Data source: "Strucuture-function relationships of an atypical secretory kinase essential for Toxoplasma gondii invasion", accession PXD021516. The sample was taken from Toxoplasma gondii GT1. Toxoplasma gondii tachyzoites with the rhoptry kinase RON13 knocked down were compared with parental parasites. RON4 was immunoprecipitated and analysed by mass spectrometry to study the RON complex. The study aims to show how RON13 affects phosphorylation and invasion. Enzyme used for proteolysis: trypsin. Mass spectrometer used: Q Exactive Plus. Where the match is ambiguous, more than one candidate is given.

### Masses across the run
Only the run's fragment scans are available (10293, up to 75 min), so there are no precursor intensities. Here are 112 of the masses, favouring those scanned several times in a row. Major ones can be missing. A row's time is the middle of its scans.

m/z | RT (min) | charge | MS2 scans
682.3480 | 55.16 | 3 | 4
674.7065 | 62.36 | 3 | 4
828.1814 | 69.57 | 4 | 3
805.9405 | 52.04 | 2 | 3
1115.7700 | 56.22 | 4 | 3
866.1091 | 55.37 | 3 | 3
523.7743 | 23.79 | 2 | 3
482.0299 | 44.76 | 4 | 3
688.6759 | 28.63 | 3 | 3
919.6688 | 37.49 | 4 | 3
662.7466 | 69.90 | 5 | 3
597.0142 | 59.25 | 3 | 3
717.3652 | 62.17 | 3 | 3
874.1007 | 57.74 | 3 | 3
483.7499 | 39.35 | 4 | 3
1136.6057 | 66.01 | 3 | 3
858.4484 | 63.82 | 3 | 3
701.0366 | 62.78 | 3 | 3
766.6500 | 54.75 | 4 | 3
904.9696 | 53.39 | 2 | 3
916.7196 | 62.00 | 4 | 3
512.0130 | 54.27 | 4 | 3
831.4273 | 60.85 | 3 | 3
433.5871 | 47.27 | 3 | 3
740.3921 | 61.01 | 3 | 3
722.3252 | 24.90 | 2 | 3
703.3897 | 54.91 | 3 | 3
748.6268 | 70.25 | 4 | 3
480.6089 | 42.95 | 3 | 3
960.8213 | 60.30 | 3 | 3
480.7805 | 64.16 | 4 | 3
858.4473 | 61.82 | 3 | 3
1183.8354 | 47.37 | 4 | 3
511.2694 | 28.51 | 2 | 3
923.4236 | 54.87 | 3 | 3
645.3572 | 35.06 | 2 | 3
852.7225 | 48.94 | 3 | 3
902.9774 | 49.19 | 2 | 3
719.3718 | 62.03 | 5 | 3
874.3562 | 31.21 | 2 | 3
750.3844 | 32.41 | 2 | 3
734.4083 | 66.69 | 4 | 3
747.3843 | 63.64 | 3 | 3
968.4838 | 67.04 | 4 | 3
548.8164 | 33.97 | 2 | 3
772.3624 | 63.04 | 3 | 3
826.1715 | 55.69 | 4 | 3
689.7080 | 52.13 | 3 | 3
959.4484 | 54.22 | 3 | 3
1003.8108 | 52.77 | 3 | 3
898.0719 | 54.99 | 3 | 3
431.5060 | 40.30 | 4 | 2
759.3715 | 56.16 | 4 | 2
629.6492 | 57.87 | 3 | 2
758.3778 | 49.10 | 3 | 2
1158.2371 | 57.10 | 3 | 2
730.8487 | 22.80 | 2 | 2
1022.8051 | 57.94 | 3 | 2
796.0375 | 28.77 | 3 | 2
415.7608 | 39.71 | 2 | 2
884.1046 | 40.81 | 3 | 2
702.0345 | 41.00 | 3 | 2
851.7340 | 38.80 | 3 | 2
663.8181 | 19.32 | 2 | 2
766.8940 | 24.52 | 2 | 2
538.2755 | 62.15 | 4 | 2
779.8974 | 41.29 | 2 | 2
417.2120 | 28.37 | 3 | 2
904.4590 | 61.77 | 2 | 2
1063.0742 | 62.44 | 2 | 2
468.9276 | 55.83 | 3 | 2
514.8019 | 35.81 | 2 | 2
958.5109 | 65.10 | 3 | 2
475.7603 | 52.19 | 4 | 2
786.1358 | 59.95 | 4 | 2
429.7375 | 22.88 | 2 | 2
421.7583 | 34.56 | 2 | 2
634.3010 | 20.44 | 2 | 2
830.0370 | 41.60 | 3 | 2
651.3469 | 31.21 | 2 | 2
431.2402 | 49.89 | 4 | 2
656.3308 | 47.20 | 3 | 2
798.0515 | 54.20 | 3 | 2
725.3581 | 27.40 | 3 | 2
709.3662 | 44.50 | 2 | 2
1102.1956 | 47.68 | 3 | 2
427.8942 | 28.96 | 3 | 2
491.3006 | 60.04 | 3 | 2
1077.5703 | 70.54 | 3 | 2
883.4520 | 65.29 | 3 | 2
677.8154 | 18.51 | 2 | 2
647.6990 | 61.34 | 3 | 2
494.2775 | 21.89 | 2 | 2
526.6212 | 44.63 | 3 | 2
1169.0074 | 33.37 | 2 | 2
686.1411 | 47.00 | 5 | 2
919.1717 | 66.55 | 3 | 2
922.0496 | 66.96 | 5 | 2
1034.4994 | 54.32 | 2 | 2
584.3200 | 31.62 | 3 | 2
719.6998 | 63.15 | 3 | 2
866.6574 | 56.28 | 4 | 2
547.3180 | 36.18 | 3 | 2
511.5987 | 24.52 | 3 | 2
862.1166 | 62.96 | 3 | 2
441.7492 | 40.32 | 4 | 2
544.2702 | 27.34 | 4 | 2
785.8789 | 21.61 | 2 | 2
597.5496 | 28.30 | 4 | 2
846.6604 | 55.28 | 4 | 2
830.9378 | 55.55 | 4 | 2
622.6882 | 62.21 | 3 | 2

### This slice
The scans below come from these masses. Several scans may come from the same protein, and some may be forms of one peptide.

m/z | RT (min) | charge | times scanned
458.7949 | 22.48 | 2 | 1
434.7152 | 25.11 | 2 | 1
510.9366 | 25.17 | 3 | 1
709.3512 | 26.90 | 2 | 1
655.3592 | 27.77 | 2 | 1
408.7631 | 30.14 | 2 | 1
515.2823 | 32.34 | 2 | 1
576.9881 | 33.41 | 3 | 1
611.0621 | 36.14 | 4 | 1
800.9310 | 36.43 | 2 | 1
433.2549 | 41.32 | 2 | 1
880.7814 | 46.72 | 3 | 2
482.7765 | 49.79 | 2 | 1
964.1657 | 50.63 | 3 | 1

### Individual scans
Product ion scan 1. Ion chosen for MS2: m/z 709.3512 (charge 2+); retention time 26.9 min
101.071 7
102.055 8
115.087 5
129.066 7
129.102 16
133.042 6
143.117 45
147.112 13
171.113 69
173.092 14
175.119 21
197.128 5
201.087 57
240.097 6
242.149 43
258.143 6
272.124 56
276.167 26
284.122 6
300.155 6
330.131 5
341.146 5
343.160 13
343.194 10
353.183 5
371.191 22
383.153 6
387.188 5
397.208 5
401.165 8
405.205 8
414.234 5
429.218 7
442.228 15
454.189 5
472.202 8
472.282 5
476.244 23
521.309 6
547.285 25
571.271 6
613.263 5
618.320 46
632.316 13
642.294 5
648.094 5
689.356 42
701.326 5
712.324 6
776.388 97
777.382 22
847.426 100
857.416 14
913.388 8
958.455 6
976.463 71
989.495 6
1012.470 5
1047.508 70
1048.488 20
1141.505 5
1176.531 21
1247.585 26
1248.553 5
Ion assignments: 175.119 = y1, 276.167 = y2, 405.205 = y3, 476.244 = y4, 547.285 = y5, 618.320 = y6, 689.356 = y7, 776.388 = y8, 847.426 = y9, 976.463 = y10, 1047.508 = y11, 1247.585 = y13, 171.113 = b2, 242.149 = b3, 371.191 = b4, 442.228 = b5, 571.271 = b6, 958.455 = y10-H2O, 353.183 = b4-H2O, 143.117 = a2, 343.194 = a4, 414.234 = a5, 173.092 = AE-CO internal, 201.087 = AE internal, 272.124 = AEA internal, 300.155 = VAE internal, 330.131 = EAE internal, 343.160 = AAAE internal, 401.165 = AEAE internal, 102.055 = imm(E)
Best match: AVAEAEASAAAAETR - 99%

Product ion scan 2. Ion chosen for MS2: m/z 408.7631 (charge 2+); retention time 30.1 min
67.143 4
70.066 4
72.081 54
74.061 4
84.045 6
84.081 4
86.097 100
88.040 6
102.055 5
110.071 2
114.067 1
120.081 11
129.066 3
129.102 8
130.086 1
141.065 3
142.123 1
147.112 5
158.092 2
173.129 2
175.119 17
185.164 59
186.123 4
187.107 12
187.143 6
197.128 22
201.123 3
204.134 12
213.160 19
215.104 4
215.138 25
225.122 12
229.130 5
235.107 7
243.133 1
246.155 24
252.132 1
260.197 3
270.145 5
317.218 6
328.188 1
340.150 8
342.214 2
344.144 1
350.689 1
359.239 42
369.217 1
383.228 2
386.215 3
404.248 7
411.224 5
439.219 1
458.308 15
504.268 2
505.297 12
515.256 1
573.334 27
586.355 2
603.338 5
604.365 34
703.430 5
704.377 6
Ion assignments: 147.112 = y1, 204.134 = y2, 317.218 = y3, 404.248 = y4, 505.297 = y5, 604.365 = y6, 703.430 = y7, 213.160 = b2, 129.102 = y1-H2O, 130.086 = y1-NH3, 186.123 = y2-H2O, 187.107 = y2-NH3, 586.355 = y6-H2O, 185.164 = a2, 173.129 = VT-CO internal, 201.123 = VT internal, 72.081 = imm(V), 74.061 = imm(T), 84.081 = imm(K-NH3), 86.097 = imm(L/I)
Best match: LVVTSLGK - 99%

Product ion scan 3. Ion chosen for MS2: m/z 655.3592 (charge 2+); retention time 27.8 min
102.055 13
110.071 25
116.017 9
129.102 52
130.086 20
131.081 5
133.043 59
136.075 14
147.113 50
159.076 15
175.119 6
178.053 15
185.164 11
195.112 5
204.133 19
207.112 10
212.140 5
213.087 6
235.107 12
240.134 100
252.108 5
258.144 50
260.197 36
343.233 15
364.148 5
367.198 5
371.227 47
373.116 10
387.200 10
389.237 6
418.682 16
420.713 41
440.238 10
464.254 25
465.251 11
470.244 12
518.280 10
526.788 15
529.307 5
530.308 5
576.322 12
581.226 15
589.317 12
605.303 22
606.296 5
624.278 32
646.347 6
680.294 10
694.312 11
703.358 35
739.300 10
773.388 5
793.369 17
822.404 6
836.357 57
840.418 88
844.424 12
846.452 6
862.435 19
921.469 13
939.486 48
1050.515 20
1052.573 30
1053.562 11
Ion assignments: 147.113 = y1, 260.197 = y2, 389.237 = y3, 518.280 = y4, 589.317 = y5, 703.358 = y6, 840.418 = y7, 420.713 = y7++, 939.486 = y8, 470.244 = y8++, 1052.573 = y9, 526.788 = y9++, 576.322 = y10++, 159.076 = b2, 258.144 = b3, 371.227 = b4, 921.469 = b9, 1050.515 = b10, 129.102 = y1-H2O, 130.086 = y1-NH3, 822.404 = y7-H2O, 240.134 = b3-H2O, 131.081 = a2, 343.233 = a4, 646.347 = precursor-H2O++, 252.108 = HN internal, 102.055 = imm(E), 110.071 = imm(H)
Best match: GTVLVHNAEELK - 99%

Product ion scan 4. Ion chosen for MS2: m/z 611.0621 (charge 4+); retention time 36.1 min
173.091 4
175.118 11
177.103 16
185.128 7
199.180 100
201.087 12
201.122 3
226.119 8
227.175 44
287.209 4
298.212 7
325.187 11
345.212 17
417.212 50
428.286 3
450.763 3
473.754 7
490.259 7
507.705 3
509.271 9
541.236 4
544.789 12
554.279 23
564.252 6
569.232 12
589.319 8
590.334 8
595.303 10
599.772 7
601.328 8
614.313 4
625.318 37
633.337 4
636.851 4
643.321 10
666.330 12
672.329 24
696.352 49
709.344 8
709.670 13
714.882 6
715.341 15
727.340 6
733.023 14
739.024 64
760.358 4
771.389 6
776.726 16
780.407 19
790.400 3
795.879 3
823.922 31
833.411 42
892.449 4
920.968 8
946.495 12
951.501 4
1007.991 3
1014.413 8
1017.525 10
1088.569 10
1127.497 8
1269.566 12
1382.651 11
Ion assignments: 175.118 = y1, 554.279 = y5, 625.318 = y6, 696.352 = y7, 833.411 = y8, 417.212 = y8++, 946.495 = y9, 473.754 = y9++, 1017.525 = y10, 509.271 = y10++, 1088.569 = y11, 544.789 = y11++, 636.851 = y13++, 780.407 = y16++, 823.922 = y17++, 892.449 = y18++, 595.303 = y18+++, 920.968 = y19++, 614.313 = y19+++, 643.321 = y20+++, 1007.991 = y21++, 672.329 = y21+++, 715.341 = y22+++, 739.024 = y23+++, 776.726 = y24+++, 227.175 = b2, 298.212 = b3, 199.180 = a2, 173.091 = AE-CO internal, 185.128 = LA internal, 201.087 = AE internal
Best match: LLAESSGHSGTEALAALHAAHGQGR - 99%

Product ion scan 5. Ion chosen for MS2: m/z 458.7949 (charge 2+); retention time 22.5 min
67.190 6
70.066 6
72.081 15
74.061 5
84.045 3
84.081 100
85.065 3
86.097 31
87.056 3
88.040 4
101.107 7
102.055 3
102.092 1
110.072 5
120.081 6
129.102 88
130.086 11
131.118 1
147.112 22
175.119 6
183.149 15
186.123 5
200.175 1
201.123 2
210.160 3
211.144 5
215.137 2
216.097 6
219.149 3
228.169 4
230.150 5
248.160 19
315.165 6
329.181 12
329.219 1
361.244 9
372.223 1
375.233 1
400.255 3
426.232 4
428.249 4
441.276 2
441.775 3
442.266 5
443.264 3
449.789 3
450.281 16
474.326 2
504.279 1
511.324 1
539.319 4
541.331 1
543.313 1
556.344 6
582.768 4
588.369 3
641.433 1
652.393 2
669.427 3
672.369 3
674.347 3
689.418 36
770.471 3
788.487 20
Ion assignments: 147.112 = y1, 248.160 = y2, 361.244 = y3, 474.326 = y4, 588.369 = y5, 689.418 = y6, 788.487 = y7, 228.169 = b2, 329.219 = b3, 443.264 = b4, 556.344 = b5, 669.427 = b6, 770.471 = b7, 129.102 = y1-H2O, 130.086 = y1-NH3, 230.150 = y2-H2O, 210.160 = b2-H2O, 211.144 = b2-NH3, 426.232 = b4-NH3, 539.319 = b5-NH3, 652.393 = b6-NH3, 101.107 = a1, 200.175 = a2, 641.433 = a6, 449.789 = precursor-H2O++, 450.281 = precursor-NH3++, 201.123 = VT internal, 215.137 = LT internal, 216.097 = TN internal, 315.165 = VTN internal, 329.181 = TNI internal, 428.249 = VTNI internal, 442.266 = TNIL internal, 72.081 = imm(V), 74.061 = imm(T), 84.081 = imm(K-NH3), 86.097 = imm(L/I), 87.056 = imm(N)
Best match: KVTNILTK - 99%

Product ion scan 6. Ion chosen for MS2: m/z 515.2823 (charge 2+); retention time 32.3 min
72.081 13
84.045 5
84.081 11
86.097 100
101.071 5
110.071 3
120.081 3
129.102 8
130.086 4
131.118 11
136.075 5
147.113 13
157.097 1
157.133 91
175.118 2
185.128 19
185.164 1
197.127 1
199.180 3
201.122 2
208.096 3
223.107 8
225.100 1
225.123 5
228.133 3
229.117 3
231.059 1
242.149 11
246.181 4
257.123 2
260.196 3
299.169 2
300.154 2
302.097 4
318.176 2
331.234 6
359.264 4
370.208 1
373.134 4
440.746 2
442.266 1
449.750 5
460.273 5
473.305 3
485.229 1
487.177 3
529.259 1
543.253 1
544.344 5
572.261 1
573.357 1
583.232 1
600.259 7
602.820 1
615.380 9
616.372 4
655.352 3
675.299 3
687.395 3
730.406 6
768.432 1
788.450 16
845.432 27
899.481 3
Ion assignments: 147.113 = y1, 246.181 = y2, 359.264 = y3, 473.305 = y4, 544.344 = y5, 615.380 = y6, 730.406 = y7, 845.432 = y8, 185.128 = b2, 300.154 = b3, 129.102 = y1-H2O, 130.086 = y1-NH3, 157.133 = a2, 201.122 = ID-CO internal, 228.133 = NL internal, 229.117 = ID internal, 231.059 = DD internal, 257.123 = AAN internal, 299.169 = ANL internal, 302.097 = DDA internal, 370.208 = AANL internal, 373.134 = DDAA internal, 72.081 = imm(V), 84.081 = imm(K-NH3), 86.097 = imm(L/I)
Best match: AIDDAANLVK - 99%

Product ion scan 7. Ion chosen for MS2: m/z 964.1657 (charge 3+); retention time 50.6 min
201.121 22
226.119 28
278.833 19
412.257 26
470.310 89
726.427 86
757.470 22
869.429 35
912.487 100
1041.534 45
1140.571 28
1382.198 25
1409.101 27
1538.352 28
Ion assignments: 470.310 = y4, 726.427 = y7, 912.487 = y9, 1041.534 = y10, 412.257 = b4, 226.119 = PQ internal
Best match: GLQLLEAGELEPQVEGSVEGEGQAPVVR - 60%; or none of these - 40%

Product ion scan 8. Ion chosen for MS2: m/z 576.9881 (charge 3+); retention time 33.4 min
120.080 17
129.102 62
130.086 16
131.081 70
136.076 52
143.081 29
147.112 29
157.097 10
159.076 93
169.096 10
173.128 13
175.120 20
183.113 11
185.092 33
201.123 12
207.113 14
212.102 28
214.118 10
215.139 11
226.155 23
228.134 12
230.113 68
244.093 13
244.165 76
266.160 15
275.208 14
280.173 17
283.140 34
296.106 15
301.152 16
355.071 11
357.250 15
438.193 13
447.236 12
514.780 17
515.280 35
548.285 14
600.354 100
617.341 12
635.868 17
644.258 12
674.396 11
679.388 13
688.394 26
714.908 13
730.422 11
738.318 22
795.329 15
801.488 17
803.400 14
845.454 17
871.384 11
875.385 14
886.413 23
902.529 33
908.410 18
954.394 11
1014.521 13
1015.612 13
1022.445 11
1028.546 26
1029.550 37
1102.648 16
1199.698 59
Ion assignments: 147.112 = y1, 275.208 = y2, 688.394 = y6, 801.488 = y7, 902.529 = y8, 1015.612 = y9, 1102.648 = y10, 1199.698 = y11, 600.354 = y11++, 635.868 = y12++, 679.388 = y13++, 714.908 = y14++, 159.076 = b2, 230.113 = b3, 301.152 = b4, 129.102 = y1-H2O, 130.086 = y1-NH3, 212.102 = b3-H2O, 283.140 = b4-H2O, 131.081 = a2, 143.081 = AA internal, 157.097 = PS-CO internal, 169.096 = AP internal, 173.128 = SL-CO internal, 183.113 = SL-H2O internal, 185.092 = PS internal, 201.123 = SL internal, 214.118 = AAA internal, 215.139 = LT internal, 228.134 = IN internal
Best match: SAAAASAPSLTINAVEKK - 99%

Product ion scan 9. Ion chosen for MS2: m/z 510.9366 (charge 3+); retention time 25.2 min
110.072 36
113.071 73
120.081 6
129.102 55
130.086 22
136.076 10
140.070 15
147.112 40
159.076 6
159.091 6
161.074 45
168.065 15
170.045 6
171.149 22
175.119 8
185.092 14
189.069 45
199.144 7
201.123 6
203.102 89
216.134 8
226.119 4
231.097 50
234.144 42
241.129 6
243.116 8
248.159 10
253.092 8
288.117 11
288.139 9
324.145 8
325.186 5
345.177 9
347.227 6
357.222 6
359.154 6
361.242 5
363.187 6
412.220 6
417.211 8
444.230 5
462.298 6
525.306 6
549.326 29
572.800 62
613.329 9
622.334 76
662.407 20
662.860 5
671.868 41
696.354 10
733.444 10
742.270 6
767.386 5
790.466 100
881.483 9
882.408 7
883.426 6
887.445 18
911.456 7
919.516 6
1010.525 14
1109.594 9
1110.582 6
Ion assignments: 147.112 = y1, 234.144 = y2, 363.187 = y3, 887.445 = y9, 444.230 = y9++, 572.800 = y11++, 622.334 = y12++, 671.868 = y13++, 189.069 = b2, 288.139 = b3, 129.102 = y1-H2O, 130.086 = y1-NH3, 216.134 = y2-H2O, 345.177 = y3-H2O, 613.329 = y12-H2O++, 662.860 = y13-H2O++, 161.074 = a2, 357.222 = VTR internal
Best match: GMVVTRPPSGSVESK - 99%

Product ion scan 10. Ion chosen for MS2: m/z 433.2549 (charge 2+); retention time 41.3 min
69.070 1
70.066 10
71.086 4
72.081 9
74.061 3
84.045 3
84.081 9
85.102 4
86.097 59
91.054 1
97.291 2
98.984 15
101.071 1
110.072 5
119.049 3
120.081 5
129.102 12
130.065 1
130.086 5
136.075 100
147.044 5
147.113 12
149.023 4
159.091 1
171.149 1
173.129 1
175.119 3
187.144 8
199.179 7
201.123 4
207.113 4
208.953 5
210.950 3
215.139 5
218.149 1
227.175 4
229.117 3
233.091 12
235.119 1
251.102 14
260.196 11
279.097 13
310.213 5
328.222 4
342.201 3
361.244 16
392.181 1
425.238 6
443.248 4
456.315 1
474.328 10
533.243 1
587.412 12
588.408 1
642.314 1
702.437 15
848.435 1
Ion assignments: 147.113 = y1, 260.196 = y2, 361.244 = y3, 474.328 = y4, 587.412 = y5, 702.437 = y6, 279.097 = b2, 392.181 = b3, 129.102 = y1-H2O, 130.086 = y1-NH3, 456.315 = y4-H2O, 251.102 = a2, 187.144 = LT-CO internal, 199.179 = IL-CO internal, 201.123 = DI-CO internal, 215.139 = LT internal, 227.175 = IL internal, 229.117 = DI internal, 310.213 = ILT-H2O internal, 328.222 = ILT internal, 342.201 = DIL internal, 443.248 = DILT internal, 74.061 = imm(T), 84.081 = imm(K-NH3), 86.097 = imm(L/I), 136.075 = imm(Y)
Best match: YDILTLK - 99%

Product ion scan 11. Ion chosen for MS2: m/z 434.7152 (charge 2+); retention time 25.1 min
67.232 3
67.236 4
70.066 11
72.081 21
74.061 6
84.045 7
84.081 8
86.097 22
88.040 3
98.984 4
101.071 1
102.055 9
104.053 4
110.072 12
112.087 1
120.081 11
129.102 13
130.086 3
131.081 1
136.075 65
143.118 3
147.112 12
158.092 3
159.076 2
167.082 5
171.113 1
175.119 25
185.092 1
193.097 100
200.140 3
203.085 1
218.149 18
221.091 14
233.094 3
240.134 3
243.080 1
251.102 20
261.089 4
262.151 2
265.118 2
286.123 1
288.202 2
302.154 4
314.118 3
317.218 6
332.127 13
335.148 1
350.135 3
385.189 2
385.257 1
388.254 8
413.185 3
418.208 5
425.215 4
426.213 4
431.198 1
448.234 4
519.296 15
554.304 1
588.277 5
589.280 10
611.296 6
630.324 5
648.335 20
Ion assignments: 147.112 = y1, 218.149 = y2, 317.218 = y3, 388.254 = y4, 519.296 = y5, 648.335 = y6, 221.091 = b2, 350.135 = b3, 129.102 = y1-H2O, 130.086 = y1-NH3, 200.140 = y2-H2O, 630.324 = y6-H2O, 332.127 = b3-H2O, 193.097 = a2, 143.118 = AV-CO internal, 171.113 = AV internal, 203.085 = MA internal, 233.094 = EM-CO internal, 243.080 = EM-H2O internal, 261.089 = EM internal, 302.154 = MAV internal, 431.198 = EMAV internal, 72.081 = imm(V), 84.045 = imm(E-H2O), 84.081 = imm(K-NH3), 102.055 = imm(E), 104.053 = imm(M), 136.075 = imm(Y)
Best match: GYEMAVAK - 99%

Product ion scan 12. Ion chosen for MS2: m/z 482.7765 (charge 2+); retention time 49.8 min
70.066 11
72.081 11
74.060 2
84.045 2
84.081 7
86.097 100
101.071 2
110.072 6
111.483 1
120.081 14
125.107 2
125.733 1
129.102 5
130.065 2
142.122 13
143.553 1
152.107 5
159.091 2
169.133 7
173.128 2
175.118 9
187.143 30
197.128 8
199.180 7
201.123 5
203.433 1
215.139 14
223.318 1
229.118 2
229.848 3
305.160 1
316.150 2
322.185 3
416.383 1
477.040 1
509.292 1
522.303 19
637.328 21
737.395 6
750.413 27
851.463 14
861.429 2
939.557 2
Ion assignments: 175.118 = y1, 322.185 = y2, 522.303 = y4, 637.328 = y5, 750.413 = y6, 851.463 = y7, 215.139 = b2, 305.160 = y2-NH3, 197.128 = b2-H2O, 187.143 = a2, 173.128 = SL-CO internal, 201.123 = SL internal, 229.118 = LD internal, 316.150 = LDS internal, 74.060 = imm(T), 86.097 = imm(L/I), 120.081 = imm(F)
Best match: LTLDSLFR - 99%

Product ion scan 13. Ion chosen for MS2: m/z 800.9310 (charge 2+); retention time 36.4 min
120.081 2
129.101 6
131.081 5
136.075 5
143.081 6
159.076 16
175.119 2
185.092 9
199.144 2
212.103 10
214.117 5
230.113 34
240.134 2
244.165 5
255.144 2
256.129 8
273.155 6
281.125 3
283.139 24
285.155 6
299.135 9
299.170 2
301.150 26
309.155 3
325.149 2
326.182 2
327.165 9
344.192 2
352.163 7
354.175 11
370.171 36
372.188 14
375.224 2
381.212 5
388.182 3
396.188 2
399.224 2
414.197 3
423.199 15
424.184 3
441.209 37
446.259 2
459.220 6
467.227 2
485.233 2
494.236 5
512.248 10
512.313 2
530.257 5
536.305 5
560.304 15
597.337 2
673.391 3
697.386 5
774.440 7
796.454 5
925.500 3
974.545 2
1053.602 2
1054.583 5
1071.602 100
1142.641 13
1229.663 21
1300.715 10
Compared with scan 8, the neutral mass is about 128.10 Da lighter. Recurring here: scan 8's b2, b3 and b4. Shifted by that mass: that scan's y6 to 560.304 (y5 here), y7 to 673.391 (y6 here), y8 to 774.440 (y7 here), y10 to 974.545 (y9 here), y11 to 1071.602 (y10 here).
Ion assignments: 375.224 = y3, 446.259 = y4, 560.304 = y5, 673.391 = y6, 774.440 = y7, 974.545 = y9, 1071.602 = y10, 536.305 = y10++, 1142.641 = y11, 1229.663 = y12, 1300.715 = y13, 159.076 = b2, 230.113 = b3, 301.150 = b4, 372.188 = b5, 459.220 = b6, 530.257 = b7, 129.101 = y1-H2O, 1053.602 = y10-H2O, 1054.583 = y10-NH3, 212.103 = b3-H2O, 283.139 = b4-H2O, 354.175 = b5-H2O, 441.209 = b6-H2O, 512.248 = b7-H2O, 131.081 = a2, 273.155 = a4, 344.192 = a5, 143.081 = AA internal, 185.092 = PS internal, 214.117 = AAA internal, 256.129 = SAP internal, 285.155 = NAV internal, 299.170 = INA internal, 327.165 = ASAP internal, 399.224 = PSLT internal, 414.197 = NAVE internal
Best match: SAAAASAPSLTINAVEK - 99%

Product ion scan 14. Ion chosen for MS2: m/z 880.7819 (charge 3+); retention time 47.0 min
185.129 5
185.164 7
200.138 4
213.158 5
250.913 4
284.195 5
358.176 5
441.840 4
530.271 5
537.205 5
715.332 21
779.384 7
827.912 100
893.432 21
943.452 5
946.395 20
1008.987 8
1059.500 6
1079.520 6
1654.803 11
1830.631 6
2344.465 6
Ion assignments: 779.384 = y13++, 1654.803 = y14, 827.912 = y14++, 893.432 = y15++, 1079.520 = y19++, 213.158 = b2, 284.195 = b3, 185.164 = a2
Best match: LVAQAAAMVMPPNNPKDFDVENIR - 90%

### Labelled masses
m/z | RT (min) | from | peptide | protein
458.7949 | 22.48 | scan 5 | KVTNILTK | CCT-theta (S7UPG8)
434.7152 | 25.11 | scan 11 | GYEMAVAK | CCT-theta (S7UPG8)
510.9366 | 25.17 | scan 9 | GMVVTRPPSGSVESK | CCT-theta (S7UPG8)
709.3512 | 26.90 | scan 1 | AVAEAEASAAAAETR | Thioredoxin domain-containing protein (S7UZ39)
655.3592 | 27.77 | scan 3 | GTVLVHNAEELK | CCT-theta (S7UPG8)
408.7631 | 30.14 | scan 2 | LVVTSLGK | CCT-theta (S7UPG8)
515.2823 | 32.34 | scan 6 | AIDDAANLVK | CCT-theta (S7UPG8)
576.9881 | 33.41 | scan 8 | SAAAASAPSLTINAVEKK | CCT-theta (S7UPG8)
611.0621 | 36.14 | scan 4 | LLAESSGHSGTEALAALHAAHGQGR | CCT-theta (S7UPG8)
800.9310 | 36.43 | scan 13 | SAAAASAPSLTINAVEK | CCT-theta (S7UPG8)
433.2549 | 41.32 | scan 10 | YDILTLK | CCT-theta (S7UPG8)
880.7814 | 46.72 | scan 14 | LVAQAAAMVMPPNNPKDFDVENIR | CCT-theta (S7UPG8)
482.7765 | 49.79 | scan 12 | LTLDSLFR | Thioredoxin domain-containing protein (S7UZ39)
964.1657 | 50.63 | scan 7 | GLQLLEAGELEPQVEGSVEGEGQAPVVR (uncertain) | Thioredoxin domain-containing protein (S7UZ39), if the peptide is right

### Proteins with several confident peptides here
- Scans 1 and 12: 2 peptides of Thioredoxin domain-containing protein (TGGT1_258826, S7UZ39). These scans cover residues 143-157 and 830-837 of its 1014 residues. Scan 7 may belong here too.
- Scans 2, 3, 4, 5, 6, 8, 9, 10, 11, 13 and 14: 11 peptides of CCT-theta (TGGT1_287500, S7UPG8). These scans cover residues 52-59, 128-135, 179-202, 219-233, 254-265, 308-314, 359-366, 389-398, 449-473 and 491-508 of its 556 residues.